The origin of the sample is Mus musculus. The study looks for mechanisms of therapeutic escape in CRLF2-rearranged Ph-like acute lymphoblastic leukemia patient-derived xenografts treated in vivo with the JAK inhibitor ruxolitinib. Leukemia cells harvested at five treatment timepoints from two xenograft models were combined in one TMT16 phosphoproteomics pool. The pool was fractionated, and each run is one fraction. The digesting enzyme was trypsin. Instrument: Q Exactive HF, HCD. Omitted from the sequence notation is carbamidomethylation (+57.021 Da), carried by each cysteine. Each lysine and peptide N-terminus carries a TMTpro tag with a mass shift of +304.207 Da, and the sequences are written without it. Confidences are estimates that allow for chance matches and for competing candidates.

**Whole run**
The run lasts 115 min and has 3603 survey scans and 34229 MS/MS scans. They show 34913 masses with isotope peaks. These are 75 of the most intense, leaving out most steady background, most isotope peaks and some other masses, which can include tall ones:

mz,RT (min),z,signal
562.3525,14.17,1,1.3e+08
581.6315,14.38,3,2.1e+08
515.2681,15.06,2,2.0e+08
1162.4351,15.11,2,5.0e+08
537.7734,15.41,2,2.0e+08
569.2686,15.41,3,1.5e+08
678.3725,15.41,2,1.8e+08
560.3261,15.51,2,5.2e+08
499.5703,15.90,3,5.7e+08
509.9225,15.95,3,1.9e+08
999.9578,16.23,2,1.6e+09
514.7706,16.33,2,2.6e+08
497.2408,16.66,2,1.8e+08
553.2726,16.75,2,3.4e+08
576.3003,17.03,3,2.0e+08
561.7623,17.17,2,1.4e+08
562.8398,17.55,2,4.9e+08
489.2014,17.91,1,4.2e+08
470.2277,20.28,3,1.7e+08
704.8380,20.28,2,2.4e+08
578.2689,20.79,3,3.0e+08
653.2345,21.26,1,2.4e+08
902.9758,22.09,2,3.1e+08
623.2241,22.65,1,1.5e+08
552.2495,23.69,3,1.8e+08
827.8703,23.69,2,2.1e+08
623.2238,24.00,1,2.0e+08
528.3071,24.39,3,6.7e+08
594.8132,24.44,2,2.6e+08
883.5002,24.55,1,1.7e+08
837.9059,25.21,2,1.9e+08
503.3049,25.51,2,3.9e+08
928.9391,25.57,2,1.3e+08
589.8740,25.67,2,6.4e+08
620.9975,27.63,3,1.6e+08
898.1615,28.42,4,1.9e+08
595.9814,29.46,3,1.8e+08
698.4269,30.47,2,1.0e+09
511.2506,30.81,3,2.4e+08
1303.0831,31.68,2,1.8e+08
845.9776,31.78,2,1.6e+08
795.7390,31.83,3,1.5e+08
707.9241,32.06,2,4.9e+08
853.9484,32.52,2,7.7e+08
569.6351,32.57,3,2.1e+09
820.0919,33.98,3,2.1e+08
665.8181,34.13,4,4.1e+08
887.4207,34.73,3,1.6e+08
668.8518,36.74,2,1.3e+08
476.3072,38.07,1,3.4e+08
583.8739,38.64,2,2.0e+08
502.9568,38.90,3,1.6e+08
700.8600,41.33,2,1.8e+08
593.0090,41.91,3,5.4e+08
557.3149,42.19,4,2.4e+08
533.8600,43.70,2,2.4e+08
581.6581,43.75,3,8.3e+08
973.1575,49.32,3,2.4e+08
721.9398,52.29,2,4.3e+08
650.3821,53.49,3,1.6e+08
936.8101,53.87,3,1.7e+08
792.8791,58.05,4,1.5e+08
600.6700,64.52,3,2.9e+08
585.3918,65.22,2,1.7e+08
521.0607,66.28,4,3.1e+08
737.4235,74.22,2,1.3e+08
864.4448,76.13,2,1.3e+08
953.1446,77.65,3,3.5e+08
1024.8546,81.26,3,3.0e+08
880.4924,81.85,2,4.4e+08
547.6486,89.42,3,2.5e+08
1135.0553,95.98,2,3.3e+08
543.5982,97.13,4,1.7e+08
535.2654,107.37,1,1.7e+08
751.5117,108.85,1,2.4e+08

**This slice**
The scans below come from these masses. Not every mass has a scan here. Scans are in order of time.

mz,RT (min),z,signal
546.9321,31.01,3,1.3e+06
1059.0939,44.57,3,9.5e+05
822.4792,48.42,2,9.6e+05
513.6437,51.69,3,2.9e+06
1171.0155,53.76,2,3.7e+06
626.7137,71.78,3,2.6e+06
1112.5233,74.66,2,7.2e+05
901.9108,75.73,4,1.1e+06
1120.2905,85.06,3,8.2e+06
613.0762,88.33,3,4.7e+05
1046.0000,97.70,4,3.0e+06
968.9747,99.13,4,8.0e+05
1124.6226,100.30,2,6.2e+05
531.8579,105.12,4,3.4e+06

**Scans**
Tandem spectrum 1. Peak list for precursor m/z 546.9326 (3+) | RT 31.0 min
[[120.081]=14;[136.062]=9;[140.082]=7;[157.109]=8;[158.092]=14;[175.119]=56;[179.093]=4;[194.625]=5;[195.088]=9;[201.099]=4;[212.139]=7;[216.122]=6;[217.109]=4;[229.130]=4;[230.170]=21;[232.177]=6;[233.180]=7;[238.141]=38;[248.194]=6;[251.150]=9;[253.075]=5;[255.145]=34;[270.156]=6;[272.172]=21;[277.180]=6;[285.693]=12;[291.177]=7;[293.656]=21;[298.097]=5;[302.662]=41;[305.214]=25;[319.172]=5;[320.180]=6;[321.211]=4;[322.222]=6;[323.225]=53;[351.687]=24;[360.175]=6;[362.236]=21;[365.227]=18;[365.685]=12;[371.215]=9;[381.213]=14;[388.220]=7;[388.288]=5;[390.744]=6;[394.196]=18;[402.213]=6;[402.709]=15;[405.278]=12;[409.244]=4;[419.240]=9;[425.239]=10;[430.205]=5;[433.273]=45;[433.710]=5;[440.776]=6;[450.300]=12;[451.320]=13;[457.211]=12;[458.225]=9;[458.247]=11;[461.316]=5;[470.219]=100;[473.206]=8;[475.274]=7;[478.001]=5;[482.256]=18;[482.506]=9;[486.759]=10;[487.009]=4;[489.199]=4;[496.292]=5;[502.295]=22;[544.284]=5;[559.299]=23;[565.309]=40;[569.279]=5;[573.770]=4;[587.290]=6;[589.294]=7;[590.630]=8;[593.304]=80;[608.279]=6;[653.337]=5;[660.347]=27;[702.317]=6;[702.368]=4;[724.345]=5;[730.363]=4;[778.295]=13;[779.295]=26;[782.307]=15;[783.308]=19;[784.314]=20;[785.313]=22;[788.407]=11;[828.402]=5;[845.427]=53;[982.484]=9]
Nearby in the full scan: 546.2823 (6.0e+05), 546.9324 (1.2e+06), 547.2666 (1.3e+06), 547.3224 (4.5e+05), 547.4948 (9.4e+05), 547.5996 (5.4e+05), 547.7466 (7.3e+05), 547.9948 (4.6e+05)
Ions assigned: 175.119 is y1+, 272.172 is y2+, 419.240 is y3+, 724.345 is y6+, 362.236 is b1+, 433.273 is b2+, 593.304 is b3+, 730.363 is b4+, 365.685 is b4++, 394.196 is b5++, 458.225 is b6++, 157.109 is y1-H2O+, 158.092 is y1-NH3+, 255.145 is y2-NH3+, 402.213 is y3-NH3+, 559.299 is y5-CH4SO+, 660.347 is y6-CH4SO+, 788.407 is y7-CH4SO+, 845.427 is y8-CH4SO+, 982.484 is y9-CH4SO+, 405.278 is a2+, 565.309 is a3+, 702.368 is a4+, 120.081 is immonium F, 305.214 is cleaved tag
Sequence: GACHGQTGM(ox)FPR
Confidence: 0.99

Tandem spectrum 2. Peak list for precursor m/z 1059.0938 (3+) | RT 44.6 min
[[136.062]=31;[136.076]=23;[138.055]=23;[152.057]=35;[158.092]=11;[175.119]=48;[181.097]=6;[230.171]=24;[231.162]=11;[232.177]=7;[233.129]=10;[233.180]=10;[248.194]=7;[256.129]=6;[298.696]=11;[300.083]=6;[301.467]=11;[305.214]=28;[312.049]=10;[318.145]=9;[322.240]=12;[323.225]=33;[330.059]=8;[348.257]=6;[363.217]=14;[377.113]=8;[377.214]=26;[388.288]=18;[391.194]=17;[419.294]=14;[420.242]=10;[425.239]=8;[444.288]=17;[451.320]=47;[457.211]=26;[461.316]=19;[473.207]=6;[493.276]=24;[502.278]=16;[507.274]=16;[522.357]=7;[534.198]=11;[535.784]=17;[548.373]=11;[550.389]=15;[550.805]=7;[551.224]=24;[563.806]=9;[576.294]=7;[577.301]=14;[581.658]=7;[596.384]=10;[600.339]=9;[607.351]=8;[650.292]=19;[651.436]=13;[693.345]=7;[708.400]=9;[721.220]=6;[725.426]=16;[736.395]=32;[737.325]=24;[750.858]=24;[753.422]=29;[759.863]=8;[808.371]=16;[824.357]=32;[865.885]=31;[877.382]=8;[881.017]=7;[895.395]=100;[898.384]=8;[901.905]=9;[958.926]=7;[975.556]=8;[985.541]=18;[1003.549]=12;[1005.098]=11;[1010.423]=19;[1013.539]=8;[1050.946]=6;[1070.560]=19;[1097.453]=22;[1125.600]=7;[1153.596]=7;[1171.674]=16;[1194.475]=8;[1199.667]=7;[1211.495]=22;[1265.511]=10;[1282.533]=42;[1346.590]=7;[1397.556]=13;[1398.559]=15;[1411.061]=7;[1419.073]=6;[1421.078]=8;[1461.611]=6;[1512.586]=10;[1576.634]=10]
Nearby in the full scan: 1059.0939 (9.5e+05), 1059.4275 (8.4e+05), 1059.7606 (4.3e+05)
Ions assigned: 175.119 is y1+, 391.194 is y3+, 551.224 is y4+, 650.292 is y5+, 737.325 is y6+, 824.357 is y7+, 895.395 is y8+, 1010.423 is y9+, 1097.453 is y10+, 1211.495 is y11+, 1282.533 is y12+, 1397.556 is y13+, 1512.586 is y14+, 461.316 is b1+, 231.162 is b1++, 753.422 is b3+, 377.214 is b3++, 1013.539 is b5+, 507.274 is b5++, 1070.560 is b6+, 535.784 is b6++, 158.092 is y1-NH3+, 534.198 is y4-NH3+, 877.382 is y8-H2O+, 1194.475 is y11-NH3+, 1265.511 is y12-NH3+, 607.351 is b2-NH3+, 736.395 is b3-NH3+, 1153.596 is b7-CH4SO+, 596.384 is a2+, 725.426 is a3+, 985.541 is a5+, 318.145 is internal PYG, 377.113 is internal CSE, 136.076 is immonium Y, 305.214 is cleaved tag, 1398.559 is y13+ M+1
Sequence: RYEPYGM(ox)YS(ph)DDDANSDASSVCSER isolated at M+1
Confidence: 0.80
Also possible: RYEPYGM(ox)Y(ph)SDDDANSDASSVCSER isolated at M+1, probability 0.15

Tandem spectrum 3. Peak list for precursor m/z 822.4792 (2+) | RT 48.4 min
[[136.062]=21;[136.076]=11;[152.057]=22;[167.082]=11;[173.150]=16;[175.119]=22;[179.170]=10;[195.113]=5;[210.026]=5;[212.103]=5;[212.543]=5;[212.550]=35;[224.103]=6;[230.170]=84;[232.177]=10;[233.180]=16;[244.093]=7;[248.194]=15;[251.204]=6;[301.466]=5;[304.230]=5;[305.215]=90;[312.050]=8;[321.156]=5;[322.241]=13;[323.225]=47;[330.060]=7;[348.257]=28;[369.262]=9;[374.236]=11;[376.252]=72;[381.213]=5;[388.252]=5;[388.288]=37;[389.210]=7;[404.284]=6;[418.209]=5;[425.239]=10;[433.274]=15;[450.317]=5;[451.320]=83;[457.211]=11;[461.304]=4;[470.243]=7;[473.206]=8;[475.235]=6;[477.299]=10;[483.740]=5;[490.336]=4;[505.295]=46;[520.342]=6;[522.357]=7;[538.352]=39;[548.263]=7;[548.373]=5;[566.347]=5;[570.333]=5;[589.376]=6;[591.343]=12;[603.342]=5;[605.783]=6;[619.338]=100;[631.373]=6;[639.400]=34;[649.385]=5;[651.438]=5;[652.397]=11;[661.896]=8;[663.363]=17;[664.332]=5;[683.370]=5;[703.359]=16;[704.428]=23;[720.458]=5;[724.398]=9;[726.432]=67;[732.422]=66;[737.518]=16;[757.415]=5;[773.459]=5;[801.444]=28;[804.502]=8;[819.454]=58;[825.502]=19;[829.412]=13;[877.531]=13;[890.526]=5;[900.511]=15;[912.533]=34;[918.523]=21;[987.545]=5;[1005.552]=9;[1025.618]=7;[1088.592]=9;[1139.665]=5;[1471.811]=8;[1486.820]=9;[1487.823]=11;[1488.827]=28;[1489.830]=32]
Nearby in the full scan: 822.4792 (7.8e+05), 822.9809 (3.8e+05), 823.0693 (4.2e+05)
Ions assigned: 451.320 is y1+, 538.352 is y2+, 639.400 is y3+, 726.432 is y4+, 825.502 is y5+, 912.533 is y6+, 1025.618 is y7+, 1139.665 is y8+, 570.333 is y8++, 376.252 is b1+, 505.295 is b2+, 619.338 is b3+, 732.422 is b4+, 819.454 is b5+, 918.523 is b6+, 1005.552 is b7+, 520.342 is y2-H2O+, 801.444 is b5-H2O+, 900.511 is b6-H2O+, 987.545 is b7-H2O+, 1088.592 is b8-H2O+, 348.257 is a1+, 477.299 is a2+, 591.343 is a3+, 704.428 is a4+, 890.526 is a6+, 244.093 is internal EN, 305.215 is cleaved tag
Sequence: AENISVSTSK
Confidence: 0.99

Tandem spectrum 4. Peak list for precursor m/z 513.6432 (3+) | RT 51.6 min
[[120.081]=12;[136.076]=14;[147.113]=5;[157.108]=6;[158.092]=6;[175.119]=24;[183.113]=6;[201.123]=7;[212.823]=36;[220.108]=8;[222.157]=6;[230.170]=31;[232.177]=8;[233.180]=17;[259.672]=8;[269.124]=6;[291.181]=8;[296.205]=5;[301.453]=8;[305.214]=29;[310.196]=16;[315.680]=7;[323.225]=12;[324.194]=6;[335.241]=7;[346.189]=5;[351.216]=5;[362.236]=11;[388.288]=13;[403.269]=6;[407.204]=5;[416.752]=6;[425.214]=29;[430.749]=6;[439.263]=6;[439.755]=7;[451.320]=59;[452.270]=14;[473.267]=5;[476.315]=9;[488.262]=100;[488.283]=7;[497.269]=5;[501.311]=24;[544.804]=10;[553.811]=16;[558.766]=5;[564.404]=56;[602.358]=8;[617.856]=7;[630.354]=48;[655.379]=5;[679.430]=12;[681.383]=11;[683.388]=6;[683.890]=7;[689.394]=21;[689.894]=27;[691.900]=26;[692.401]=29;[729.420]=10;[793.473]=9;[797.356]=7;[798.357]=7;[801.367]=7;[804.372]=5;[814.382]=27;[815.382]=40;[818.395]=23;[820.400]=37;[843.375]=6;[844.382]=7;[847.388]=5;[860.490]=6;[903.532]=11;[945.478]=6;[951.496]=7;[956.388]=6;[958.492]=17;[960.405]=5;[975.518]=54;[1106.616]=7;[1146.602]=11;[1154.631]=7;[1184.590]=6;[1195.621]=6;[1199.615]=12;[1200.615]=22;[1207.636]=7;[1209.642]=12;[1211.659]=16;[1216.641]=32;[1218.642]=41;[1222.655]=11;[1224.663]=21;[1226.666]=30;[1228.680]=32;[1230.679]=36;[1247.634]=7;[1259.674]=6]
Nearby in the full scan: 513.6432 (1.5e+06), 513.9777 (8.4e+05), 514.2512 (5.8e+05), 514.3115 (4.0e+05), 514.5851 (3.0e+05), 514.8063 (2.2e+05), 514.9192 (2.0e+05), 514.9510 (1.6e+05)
Ions assigned: 451.320 is y1+, 564.404 is y2+, 679.430 is y3+, 793.473 is y4+, 362.236 is b1+, 259.672 is b2++, 324.194 is b3++, 860.490 is b5+, 430.749 is b5++, 975.518 is b6+, 488.262 is b6++, 544.804 is b7++, 501.311 is b2-NH3+, 630.354 is b3-NH3+, 315.680 is b3-NH3++, 729.420 is b4-NH3+, 958.492 is b6-NH3+, 305.214 is cleaved tag
Sequence: GREVNDLK
Confidence: 0.99

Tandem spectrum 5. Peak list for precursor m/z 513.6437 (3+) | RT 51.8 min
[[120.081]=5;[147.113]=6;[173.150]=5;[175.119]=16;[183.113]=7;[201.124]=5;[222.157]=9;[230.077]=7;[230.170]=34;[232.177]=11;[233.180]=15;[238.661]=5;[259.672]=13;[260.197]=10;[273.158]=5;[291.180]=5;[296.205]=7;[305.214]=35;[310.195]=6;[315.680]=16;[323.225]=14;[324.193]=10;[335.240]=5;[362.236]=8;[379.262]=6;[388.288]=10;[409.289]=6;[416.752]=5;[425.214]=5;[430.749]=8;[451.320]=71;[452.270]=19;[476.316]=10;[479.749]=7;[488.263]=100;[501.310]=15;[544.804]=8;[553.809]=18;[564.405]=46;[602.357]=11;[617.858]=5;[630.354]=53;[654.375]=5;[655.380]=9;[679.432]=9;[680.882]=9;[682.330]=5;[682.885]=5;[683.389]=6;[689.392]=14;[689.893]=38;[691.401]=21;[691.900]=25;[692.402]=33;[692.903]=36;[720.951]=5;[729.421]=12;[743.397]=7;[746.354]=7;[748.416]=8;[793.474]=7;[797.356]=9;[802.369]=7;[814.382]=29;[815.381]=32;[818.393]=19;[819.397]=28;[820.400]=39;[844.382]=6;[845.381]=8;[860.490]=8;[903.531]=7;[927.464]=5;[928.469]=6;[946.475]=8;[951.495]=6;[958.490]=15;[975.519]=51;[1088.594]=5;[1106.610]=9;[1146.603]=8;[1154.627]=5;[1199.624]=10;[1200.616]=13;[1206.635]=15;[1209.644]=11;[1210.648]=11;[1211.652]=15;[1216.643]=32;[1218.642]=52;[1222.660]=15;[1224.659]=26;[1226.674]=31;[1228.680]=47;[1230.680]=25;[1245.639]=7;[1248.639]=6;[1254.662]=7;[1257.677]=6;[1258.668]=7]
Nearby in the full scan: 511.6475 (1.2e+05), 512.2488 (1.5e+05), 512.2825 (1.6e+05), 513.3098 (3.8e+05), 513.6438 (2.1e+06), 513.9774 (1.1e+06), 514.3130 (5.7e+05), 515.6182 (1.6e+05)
The same precursor as scan 4 and at about the same time. The peaks in common include scan 4's b5++, b6+, b6++, b7++, y1+, y2+, y3+ and y4+.
Ions assigned: 451.320 is y1+, 564.405 is y2+, 679.432 is y3+, 793.474 is y4+, 362.236 is b1+, 259.672 is b2++, 324.193 is b3++, 860.490 is b5+, 430.749 is b5++, 975.519 is b6+, 488.263 is b6++, 1088.594 is b7+, 544.804 is b7++, 501.310 is b2-NH3+, 630.354 is b3-NH3+, 315.680 is b3-NH3++, 729.421 is b4-NH3+, 958.490 is b6-NH3+, 479.749 is b6-NH3++, 305.214 is cleaved tag
Sequence: GREVNDLK
Confidence: 0.99

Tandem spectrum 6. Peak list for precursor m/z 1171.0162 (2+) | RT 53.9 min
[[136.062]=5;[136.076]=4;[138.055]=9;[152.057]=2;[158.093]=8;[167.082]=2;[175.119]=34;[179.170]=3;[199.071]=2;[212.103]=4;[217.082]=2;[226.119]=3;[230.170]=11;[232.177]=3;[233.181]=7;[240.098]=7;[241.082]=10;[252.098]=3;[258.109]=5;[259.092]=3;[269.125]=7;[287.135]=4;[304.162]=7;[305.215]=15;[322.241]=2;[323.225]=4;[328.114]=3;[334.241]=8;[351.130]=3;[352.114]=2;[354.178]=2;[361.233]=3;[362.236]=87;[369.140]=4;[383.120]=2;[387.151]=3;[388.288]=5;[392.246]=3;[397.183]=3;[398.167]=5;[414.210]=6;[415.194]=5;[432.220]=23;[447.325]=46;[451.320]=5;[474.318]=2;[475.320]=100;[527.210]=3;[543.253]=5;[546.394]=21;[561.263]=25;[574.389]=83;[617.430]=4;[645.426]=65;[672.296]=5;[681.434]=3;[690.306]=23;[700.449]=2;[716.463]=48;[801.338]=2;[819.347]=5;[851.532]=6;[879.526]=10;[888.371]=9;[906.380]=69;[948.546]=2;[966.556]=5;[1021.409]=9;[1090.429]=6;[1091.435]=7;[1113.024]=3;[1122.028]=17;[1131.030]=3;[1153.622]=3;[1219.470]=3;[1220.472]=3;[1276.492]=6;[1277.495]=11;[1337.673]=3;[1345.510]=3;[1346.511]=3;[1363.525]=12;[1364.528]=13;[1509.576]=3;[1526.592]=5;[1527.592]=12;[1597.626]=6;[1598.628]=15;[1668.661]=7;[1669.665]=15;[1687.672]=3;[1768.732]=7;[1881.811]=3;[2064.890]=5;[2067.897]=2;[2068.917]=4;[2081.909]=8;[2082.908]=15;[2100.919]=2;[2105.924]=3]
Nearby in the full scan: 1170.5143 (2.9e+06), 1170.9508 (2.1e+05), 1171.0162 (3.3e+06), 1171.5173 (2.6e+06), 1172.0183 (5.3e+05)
Ions assigned: 175.119 is y1+, 304.162 is y2+, 432.220 is y3+, 561.263 is y4+, 690.306 is y5+, 819.347 is y6+, 906.380 is y7+, 1021.409 is y8+, 362.236 is b1+, 475.320 is b2+, 574.389 is b3+, 645.426 is b4+, 716.463 is b5+, 879.526 is b6+, 966.556 is b7+, 158.093 is y1-NH3+, 287.135 is y2-NH3+, 414.210 is y3-H2O+, 415.194 is y3-NH3+, 543.253 is y4-H2O+, 672.296 is y5-H2O+, 801.338 is y6-H2O+, 888.371 is y7-H2O+, 1090.429 is y9-H3PO4+, 1219.470 is y10-H3PO4+, 1276.492 is y11-H3PO4+, 1363.525 is y12-H3PO4+, 1526.592 is y13-H3PO4+, 1597.626 is y14-H3PO4+, 1668.661 is y15-H3PO4+, 948.546 is b7-H2O+, 334.241 is a1+, 447.325 is a2+, 546.394 is a3+, 617.430 is a4+, 851.532 is a6+, 199.071 is internal SE-H2O, 217.082 is internal SE, 240.098 is internal EQ-H2O, 241.082 is internal EE-H2O, 258.109 is internal EQ, 259.092 is internal EE, 369.140 is internal EEQ-H2O, 387.151 is internal EEQ, 136.076 is immonium Y, 305.215 is cleaved tag, 1091.435 is y9-H3PO4+ M+1, 1220.472 is y10-H3PO4+ M+1, 1277.495 is y11-H3PO4+ M+1, 1364.528 is y12-H3PO4+ M+1, 1527.592 is y13-H3PO4+ M+1, 1598.628 is y14-H3PO4+ M+1, 1669.665 is y15-H3PO4+ M+1
Sequence: GLVAAYSGES(ph)DSEEEQER isolated at M+1
Confidence: 0.98

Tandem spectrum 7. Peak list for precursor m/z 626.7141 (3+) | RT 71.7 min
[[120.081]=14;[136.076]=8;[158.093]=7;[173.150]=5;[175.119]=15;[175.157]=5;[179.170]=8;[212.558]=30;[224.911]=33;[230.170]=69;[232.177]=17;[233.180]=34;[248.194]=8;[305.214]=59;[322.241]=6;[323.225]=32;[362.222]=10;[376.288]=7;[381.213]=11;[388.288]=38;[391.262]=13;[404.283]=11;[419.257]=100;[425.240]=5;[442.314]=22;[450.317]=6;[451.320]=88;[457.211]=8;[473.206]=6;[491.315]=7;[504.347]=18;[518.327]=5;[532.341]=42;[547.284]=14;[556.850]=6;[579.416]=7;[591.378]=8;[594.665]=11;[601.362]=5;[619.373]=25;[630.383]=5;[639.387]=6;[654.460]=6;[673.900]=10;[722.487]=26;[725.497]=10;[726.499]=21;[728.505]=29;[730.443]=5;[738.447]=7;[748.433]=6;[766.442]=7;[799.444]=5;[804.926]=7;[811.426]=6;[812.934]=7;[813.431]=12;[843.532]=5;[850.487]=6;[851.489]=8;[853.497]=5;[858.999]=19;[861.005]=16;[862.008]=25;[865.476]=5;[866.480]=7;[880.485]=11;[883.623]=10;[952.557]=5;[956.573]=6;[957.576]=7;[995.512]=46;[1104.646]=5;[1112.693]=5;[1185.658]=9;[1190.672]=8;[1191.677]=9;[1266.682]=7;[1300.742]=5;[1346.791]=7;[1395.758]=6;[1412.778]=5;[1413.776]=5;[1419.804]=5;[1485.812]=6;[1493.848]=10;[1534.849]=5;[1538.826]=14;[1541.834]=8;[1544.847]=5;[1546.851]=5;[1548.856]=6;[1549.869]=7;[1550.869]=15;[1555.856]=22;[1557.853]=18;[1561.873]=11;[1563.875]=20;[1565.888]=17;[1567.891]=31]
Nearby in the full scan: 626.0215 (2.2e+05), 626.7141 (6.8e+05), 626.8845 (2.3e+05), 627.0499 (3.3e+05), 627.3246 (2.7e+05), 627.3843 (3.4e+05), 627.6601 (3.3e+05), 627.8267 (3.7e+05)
Ions assigned: 451.320 is y1+, 883.623 is y2+, 442.314 is y2++, 1112.693 is y4+, 556.850 is y4++, 630.383 is y5++, 1346.791 is y6+, 673.900 is y6++, 730.443 is y7++, 419.257 is b1+, 532.341 is b2+, 619.373 is b3+, 766.442 is b4+, 880.485 is b5+, 995.512 is b6+, 491.315 is y3-NH3++, 601.362 is b3-H2O+, 748.433 is b4-H2O+, 391.262 is a1+, 504.347 is a2+, 591.378 is a3+, 738.447 is a4+, 120.081 is immonium F, 305.214 is cleaved tag
Sequence: NISFNDKK
Confidence: 0.99

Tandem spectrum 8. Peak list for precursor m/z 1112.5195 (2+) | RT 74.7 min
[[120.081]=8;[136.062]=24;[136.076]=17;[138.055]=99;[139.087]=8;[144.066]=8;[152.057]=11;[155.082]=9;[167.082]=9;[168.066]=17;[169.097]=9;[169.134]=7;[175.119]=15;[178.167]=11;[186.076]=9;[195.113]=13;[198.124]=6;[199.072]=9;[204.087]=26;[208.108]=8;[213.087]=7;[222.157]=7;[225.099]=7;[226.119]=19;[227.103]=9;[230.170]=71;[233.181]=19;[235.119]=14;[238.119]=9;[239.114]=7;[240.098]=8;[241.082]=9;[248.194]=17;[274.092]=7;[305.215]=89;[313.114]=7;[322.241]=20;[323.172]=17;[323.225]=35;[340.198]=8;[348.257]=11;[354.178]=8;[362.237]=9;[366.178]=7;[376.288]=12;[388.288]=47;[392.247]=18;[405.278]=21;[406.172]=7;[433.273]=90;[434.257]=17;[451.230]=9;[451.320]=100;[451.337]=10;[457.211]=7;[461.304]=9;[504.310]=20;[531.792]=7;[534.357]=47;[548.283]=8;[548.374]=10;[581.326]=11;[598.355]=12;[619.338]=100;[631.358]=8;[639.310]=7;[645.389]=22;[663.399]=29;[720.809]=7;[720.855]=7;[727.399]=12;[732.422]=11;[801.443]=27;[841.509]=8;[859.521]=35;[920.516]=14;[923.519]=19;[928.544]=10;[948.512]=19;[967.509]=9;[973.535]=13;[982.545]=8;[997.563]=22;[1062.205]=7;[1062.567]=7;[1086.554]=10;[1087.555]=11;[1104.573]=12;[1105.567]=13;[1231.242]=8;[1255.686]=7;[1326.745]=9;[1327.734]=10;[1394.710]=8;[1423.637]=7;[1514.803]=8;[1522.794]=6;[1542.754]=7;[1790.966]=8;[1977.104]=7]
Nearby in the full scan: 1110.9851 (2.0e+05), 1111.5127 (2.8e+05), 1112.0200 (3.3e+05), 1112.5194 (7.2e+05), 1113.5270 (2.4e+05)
Ions assigned: 451.320 is y1+, 598.355 is y2+, 727.399 is y3+, 923.519 is y5+, 433.273 is b1+, 504.310 is b2+, 619.338 is b3+, 732.422 is b4+, 534.357 is y2-CH4SO+, 581.326 is y2-NH3+, 663.399 is y3-CH4SO+, 859.521 is y5-CH4SO+, 801.443 is b5-H3PO4+, 948.512 is b6-H3PO4+, 405.278 is a1+, 120.081 is immonium F, 305.215 is cleaved tag
Sequence: QADLS(ph)FSS(ph)PVEM(ox)K isolated at M+1
Confidence: 0.70
Also possible: QADLSFS(ph)S(ph)PVEM(ox)K isolated at M+1, probability 0.15; QADLS(ph)FS(ph)SPVEM(ox)K isolated at M+1, probability 0.10

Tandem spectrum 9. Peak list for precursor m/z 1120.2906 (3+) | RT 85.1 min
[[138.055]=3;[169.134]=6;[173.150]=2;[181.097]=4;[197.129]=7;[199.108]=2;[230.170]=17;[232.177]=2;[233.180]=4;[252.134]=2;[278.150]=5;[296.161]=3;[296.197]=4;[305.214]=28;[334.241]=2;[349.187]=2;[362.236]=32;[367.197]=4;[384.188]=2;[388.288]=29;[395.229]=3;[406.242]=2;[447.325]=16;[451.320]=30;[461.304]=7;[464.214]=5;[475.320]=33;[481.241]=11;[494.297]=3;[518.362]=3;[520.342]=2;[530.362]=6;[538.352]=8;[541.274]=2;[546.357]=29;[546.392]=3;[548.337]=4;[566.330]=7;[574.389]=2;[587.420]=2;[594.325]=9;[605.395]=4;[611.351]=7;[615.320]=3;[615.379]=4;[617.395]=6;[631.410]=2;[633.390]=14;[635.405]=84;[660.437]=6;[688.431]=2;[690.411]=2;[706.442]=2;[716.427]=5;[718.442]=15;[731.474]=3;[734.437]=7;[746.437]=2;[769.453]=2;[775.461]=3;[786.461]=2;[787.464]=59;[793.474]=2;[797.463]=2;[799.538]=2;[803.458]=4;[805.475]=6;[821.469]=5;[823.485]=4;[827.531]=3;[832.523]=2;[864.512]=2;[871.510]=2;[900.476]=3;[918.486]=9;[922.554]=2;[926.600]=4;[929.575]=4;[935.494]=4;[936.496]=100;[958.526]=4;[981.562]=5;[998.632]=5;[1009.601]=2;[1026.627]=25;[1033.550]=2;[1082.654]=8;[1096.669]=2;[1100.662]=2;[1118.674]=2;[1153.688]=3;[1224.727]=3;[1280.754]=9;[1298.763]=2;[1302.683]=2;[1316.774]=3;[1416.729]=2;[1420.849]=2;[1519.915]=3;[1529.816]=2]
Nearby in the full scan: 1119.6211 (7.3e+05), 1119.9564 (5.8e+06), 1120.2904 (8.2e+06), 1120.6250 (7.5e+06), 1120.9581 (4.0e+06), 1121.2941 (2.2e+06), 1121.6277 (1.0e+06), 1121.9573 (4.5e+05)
Ions assigned: 451.320 is y1+, 538.352 is y2+, 635.405 is y3+, 823.485 is y5+, 922.554 is y6+, 1118.674 is y8+, 362.236 is b1+, 475.320 is b2+, 546.357 is b3+, 633.390 is b4+, 734.437 is b5+, 821.469 is b6+, 936.496 is b7+, 1033.550 is b8+, 1302.683 is b11+, 1416.729 is b12+, 1529.816 is b13+, 981.562 is b14++, 520.342 is y2-H2O+, 617.395 is y3-H2O+, 718.442 is y4-H2O+, 805.475 is y5-H2O+, 1100.662 is y8-H2O+, 1298.763 is y10-H3PO4+, 615.379 is b4-H2O+, 716.427 is b5-H2O+, 803.458 is b6-H2O+, 918.486 is b7-H2O+, 334.241 is a1+, 447.325 is a2+, 518.362 is a3+, 605.395 is a4+, 706.442 is a5+, 793.474 is a6+, 169.134 is internal PV-CO, 181.097 is internal PT-H2O, 197.129 is internal PV, 199.108 is internal PT, 278.150 is internal PPT-H2O, 296.161 is internal PPT, 296.197 is internal PVV, 367.197 is internal PPTA, 384.188 is internal PTAN, 481.241 is internal PPTAN, 530.362 is internal KP, 546.392 is internal IK, 594.325 is internal PPTANI, 660.437 is internal NIK, 731.474 is internal ANIK, 929.575 is internal PTANIK, 305.214 is cleaved tag
Sequence: GIASTSDPPTANIKPT(ph)PVVSTPSK isolated at M+1
Confidence: 0.98

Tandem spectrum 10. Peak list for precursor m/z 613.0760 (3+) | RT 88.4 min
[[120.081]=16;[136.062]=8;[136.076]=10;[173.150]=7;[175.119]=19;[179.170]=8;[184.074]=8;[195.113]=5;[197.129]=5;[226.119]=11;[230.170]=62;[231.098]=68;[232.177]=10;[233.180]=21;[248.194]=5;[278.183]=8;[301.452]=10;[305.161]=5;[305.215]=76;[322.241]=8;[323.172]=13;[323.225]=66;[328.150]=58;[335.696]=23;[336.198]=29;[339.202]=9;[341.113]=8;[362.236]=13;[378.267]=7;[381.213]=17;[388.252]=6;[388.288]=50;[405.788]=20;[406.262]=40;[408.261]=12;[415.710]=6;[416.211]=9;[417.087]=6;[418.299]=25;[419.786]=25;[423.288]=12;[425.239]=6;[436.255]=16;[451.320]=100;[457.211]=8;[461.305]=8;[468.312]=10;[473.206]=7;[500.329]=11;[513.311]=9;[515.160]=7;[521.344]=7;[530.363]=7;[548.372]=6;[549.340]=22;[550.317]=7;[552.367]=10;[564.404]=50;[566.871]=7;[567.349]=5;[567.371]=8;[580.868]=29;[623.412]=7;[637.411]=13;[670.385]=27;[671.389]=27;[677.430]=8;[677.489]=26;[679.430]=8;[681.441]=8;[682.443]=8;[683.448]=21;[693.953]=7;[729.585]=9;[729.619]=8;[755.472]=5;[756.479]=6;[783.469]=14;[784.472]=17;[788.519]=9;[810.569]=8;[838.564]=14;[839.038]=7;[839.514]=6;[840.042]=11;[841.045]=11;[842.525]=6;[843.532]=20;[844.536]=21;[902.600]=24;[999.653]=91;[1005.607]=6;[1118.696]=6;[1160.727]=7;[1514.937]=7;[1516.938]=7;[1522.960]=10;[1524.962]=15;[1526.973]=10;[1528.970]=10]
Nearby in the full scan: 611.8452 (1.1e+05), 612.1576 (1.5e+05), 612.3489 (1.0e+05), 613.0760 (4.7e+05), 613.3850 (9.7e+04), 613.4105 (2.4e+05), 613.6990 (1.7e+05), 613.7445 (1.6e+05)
Ions assigned: 451.320 is y1+, 564.404 is y2+, 677.489 is y3+, 902.600 is y5+, 999.653 is y6+, 500.329 is y6++, 406.262 is b1+, 838.564 is b2+, 419.786 is b2++, 468.312 is b3++, 1160.727 is b5+, 580.868 is b5++, 637.411 is b6++, 693.953 is b7++, 788.519 is y4-NH3+, 378.267 is a1+, 810.569 is a2+, 323.172 is internal PPQ, 339.202 is internal PQL, 436.255 is internal PPQL, 549.340 is internal PPQLL, 755.472 is internal KPPQ, 305.215 is cleaved tag
Sequence: TKPPQLLK
Confidence: 0.99

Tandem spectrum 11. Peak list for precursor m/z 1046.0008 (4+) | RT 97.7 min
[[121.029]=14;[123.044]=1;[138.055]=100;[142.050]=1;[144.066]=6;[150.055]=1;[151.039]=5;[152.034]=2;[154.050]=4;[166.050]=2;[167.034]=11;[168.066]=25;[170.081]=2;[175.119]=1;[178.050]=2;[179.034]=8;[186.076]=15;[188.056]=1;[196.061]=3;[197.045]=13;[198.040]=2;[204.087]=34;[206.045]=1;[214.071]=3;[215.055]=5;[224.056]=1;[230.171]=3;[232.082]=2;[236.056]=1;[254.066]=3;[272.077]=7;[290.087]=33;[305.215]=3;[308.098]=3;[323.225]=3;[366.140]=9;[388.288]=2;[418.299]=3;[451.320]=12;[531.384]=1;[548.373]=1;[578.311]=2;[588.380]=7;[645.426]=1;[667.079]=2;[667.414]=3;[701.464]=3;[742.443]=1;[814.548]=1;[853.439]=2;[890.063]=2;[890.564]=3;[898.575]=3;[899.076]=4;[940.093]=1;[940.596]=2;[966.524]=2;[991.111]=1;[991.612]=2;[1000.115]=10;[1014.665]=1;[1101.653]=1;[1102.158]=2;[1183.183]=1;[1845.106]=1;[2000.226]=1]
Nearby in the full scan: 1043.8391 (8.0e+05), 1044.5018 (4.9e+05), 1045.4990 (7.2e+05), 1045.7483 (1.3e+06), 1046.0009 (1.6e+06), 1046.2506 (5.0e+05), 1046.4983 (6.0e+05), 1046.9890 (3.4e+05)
Ions assigned: 451.320 is y1+, 588.380 is y2+, 701.464 is y3+, 814.548 is y4+, 1014.665 is y6+, 418.299 is b1+, 531.384 is b2+, 645.426 is b3+, 138.055 is oxonium HexNAc fragment, 144.066 is oxonium HexNAc fragment, 168.066 is oxonium HexNAc-2H2O, 186.076 is oxonium HexNAc-H2O, 204.087 is oxonium HexNAc, 366.140 is oxonium HexHexNAc, 667.079 is Y1+++, 898.575 is Y0++, 1000.115 is Y1++, 1101.653 is Y2++, 305.215 is cleaved tag, 667.414 is Y1+++ M+1, 899.076 is Y0++ M+1, 1102.158 is Y2++ M+1
Sequence: LLNHSLLLHK, glycosylated (about 2385 Da of glycan, composition uncertain)
Confidence: 0.90

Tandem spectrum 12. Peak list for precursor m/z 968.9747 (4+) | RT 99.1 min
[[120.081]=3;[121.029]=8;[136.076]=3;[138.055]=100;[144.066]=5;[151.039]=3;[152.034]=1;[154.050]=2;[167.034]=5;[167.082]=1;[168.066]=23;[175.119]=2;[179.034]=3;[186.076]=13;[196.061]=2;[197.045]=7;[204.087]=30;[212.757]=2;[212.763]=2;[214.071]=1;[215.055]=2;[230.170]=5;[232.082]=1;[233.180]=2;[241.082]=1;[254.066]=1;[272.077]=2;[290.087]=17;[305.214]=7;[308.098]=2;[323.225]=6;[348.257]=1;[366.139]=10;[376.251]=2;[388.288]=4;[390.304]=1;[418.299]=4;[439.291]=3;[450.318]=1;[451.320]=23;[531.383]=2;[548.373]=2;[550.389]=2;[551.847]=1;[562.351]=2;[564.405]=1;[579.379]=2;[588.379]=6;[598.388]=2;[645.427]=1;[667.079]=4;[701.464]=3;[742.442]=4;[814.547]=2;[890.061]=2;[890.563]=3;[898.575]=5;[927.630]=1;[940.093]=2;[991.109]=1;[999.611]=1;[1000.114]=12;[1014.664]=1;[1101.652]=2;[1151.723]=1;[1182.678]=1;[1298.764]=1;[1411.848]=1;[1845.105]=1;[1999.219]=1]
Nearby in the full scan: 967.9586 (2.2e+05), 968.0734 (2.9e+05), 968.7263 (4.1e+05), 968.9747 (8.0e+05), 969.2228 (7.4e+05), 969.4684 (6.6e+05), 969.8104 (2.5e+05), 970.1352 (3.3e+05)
Ions assigned: 451.320 is y1+, 588.379 is y2+, 701.464 is y3+, 814.547 is y4+, 927.630 is y5+, 1014.664 is y6+, 1151.723 is y7+, 418.299 is b1+, 531.383 is b2+, 645.427 is b3+, 390.304 is a1+, 138.055 is oxonium HexNAc fragment, 144.066 is oxonium HexNAc fragment, 168.066 is oxonium HexNAc-2H2O, 186.076 is oxonium HexNAc-H2O, 204.087 is oxonium HexNAc, 290.087 is oxonium NeuGc-H2O, 308.098 is oxonium NeuGc, 366.139 is oxonium HexHexNAc, 667.079 is Y1+++, 898.575 is Y0++, 1000.114 is Y1++, 1101.652 is Y2++, 1182.678 is Y3++, 1999.219 is Y1+, 305.214 is cleaved tag
Sequence: LLN(HexNAc4Hex4NeuGc2)HSLLLHK isolated at M+2
Confidence: 0.90

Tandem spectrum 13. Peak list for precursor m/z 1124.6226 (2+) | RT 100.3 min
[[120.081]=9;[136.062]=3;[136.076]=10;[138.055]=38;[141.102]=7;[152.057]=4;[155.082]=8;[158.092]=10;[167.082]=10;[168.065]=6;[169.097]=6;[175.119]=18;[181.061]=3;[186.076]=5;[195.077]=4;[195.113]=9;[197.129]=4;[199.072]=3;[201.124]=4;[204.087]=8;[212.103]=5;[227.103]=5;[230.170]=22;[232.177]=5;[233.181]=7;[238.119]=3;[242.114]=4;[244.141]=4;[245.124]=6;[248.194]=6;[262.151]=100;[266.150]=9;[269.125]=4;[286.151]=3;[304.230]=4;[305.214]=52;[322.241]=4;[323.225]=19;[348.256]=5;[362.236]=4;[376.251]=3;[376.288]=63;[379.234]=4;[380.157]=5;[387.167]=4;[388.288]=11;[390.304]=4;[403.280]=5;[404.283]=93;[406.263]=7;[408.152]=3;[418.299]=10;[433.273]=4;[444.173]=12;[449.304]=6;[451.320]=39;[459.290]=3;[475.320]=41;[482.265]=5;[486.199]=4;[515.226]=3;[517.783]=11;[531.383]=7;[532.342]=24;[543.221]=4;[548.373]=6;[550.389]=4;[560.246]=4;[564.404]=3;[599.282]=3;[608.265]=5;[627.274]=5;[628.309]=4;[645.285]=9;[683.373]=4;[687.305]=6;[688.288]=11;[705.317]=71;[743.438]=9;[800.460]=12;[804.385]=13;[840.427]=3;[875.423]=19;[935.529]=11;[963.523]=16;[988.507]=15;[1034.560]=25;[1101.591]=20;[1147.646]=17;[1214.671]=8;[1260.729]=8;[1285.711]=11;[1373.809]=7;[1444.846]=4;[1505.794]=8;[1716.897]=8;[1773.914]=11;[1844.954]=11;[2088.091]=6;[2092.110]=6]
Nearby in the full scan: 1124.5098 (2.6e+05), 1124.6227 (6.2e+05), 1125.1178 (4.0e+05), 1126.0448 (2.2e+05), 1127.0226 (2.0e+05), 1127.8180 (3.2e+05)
Ions assigned: 175.119 is y1+, 262.151 is y2+, 608.265 is y6+, 705.317 is y7+, 804.385 is y8+, 875.423 is y9+, 988.507 is y10+, 1101.591 is y11+, 1214.671 is y12+, 1285.711 is y13+, 1505.794 is y15+, 1716.897 is y17+, 1773.914 is y18+, 1844.954 is y19+, 404.283 is b1+, 475.320 is b2+, 532.342 is b3+, 743.438 is b5+, 800.460 is b6+, 963.523 is b7+, 1034.560 is b8+, 1147.646 is b9+, 1260.729 is b10+, 1373.809 is b11+, 1444.846 is b12+, 158.092 is y1-NH3+, 244.141 is y2-H2O+, 245.124 is y2-NH3+, 687.305 is y7-H2O+, 688.288 is y7-NH3+, 376.288 is a1+, 935.529 is a7+, 155.082 is internal GP, 197.129 is internal VP, 212.103 is internal PN, 242.114 is internal PGS, 269.125 is internal GPN, 444.173 is internal PGSSD, 136.076 is immonium Y, 305.214 is cleaved tag
Sequence: VAGPNGYAILLAVPGSSDSR
Confidence: 0.99

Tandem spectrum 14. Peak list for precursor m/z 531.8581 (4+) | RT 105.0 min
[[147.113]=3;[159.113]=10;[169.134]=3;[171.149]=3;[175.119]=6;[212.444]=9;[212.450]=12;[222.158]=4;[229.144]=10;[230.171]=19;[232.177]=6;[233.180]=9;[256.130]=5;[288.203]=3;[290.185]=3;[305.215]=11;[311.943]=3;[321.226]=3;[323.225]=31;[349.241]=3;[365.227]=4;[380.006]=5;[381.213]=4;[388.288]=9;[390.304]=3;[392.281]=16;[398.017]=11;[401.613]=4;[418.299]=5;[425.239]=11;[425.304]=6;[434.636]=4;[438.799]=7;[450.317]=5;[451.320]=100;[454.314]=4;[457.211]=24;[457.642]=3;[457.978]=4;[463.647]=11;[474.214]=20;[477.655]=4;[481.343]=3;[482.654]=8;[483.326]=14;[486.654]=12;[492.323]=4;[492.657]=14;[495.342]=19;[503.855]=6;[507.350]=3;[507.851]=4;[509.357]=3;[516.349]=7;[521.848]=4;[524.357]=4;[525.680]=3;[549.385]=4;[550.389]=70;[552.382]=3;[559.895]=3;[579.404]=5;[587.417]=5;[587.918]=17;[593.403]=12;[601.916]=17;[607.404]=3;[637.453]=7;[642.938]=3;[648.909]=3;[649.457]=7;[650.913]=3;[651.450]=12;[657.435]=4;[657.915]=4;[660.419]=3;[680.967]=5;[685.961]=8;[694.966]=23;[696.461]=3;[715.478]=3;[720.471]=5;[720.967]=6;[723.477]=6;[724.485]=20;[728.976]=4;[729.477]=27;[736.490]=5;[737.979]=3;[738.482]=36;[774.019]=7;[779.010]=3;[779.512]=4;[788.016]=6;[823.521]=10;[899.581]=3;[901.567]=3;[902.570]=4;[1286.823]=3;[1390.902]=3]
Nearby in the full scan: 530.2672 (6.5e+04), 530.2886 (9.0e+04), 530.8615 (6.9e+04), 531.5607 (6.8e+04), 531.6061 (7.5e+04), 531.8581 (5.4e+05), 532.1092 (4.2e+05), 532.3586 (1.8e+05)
Ions assigned: 451.320 is y1+, 550.389 is y2+, 649.457 is y3+, 736.490 is y4+, 823.521 is y5+, 503.855 is b3++, 552.382 is b4++, 601.916 is b5++, 401.613 is b5+++, 651.450 is b6++, 434.636 is b6+++, 694.966 is b7++, 463.647 is b7+++, 738.482 is b8++, 492.657 is b8+++, 788.016 is b9++, 525.680 is b9+++, 438.799 is b2-NH3++, 495.342 is b3-NH3++, 593.403 is b5-NH3++, 642.938 is b6-NH3++, 685.961 is b7-H2O++, 729.477 is b8-H2O++, 779.010 is b9-H2O++, 305.215 is cleaved tag, 779.512 is b9-H2O++ M+1
Sequence: RKLPVVSSVVK
Confidence: 0.99

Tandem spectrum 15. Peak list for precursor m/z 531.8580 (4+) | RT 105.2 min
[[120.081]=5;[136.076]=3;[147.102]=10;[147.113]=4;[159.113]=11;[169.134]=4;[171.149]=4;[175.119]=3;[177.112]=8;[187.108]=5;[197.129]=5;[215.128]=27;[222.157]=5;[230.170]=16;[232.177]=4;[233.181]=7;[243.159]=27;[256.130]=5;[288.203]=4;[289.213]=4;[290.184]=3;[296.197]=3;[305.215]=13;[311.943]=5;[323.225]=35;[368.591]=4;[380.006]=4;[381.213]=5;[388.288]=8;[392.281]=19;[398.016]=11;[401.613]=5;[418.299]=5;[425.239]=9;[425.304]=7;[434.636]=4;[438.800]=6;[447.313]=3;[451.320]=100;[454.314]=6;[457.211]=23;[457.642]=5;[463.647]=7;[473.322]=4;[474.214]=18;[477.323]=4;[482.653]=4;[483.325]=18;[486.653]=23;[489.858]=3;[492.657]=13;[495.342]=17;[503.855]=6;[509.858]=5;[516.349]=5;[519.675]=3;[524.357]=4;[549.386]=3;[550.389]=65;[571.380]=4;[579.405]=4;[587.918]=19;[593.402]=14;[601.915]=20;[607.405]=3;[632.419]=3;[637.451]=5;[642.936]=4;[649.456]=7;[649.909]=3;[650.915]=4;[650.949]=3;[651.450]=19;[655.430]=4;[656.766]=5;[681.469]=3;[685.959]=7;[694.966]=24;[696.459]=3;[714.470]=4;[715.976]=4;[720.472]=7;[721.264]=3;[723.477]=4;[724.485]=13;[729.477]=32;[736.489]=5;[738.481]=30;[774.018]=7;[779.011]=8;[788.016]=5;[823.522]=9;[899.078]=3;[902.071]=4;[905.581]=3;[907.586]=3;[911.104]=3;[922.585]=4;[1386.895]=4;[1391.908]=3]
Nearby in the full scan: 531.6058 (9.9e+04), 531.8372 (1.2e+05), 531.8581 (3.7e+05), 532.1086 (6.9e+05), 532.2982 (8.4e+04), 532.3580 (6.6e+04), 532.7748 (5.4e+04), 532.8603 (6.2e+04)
The same precursor as scan 14 and at about the same time. Recurring here: scan 14's b8++, b8+++, b9++, y1+, y2+, y3+, y4+ and y5+.
Ions assigned: 451.320 is y1+, 550.389 is y2+, 649.456 is y3+, 736.489 is y4+, 823.522 is y5+, 922.585 is y6+, 447.313 is b2++, 503.855 is b3++, 368.591 is b4+++, 601.915 is b5++, 401.613 is b5+++, 651.450 is b6++, 434.636 is b6+++, 694.966 is b7++, 463.647 is b7+++, 738.481 is b8++, 492.657 is b8+++, 788.016 is b9++, 438.800 is b2-NH3++, 495.342 is b3-NH3++, 593.402 is b5-NH3++, 642.936 is b6-NH3++, 685.959 is b7-H2O++, 729.477 is b8-H2O++, 779.011 is b9-H2O++, 159.113 is internal VS-CO, 169.134 is internal PV-CO, 187.108 is internal VS, 197.129 is internal PV, 296.197 is internal PVV, 305.215 is cleaved tag
Sequence: RKLPVVSSVVK
Confidence: 0.99

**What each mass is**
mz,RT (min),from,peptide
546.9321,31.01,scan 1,GACHGQTGM(ox)FPR
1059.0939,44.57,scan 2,RYEPYGM(ox)YS(ph)DDDANSDASSVCSER isolated at M+1 (site uncertain)
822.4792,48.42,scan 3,AENISVSTSK
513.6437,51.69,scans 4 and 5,GREVNDLK
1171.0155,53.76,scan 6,GLVAAYSGES(ph)DSEEEQER isolated at M+1
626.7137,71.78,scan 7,NISFNDKK
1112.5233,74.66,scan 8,QADLS(ph)FSS(ph)PVEM(ox)K isolated at M+1 (site uncertain)
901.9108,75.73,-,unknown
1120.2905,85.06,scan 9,GIASTSDPPTANIKPT(ph)PVVSTPSK isolated at M+1
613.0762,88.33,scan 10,TKPPQLLK
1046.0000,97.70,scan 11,LLNHSLLLHK carrying about 2385 Da of N-glycan of unsettled composition
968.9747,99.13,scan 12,LLN(HexNAc4Hex4NeuGc2)HSLLLHK isolated at M+2
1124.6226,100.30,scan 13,VAGPNGYAILLAVPGSSDSR
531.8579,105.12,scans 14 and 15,RKLPVVSSVVK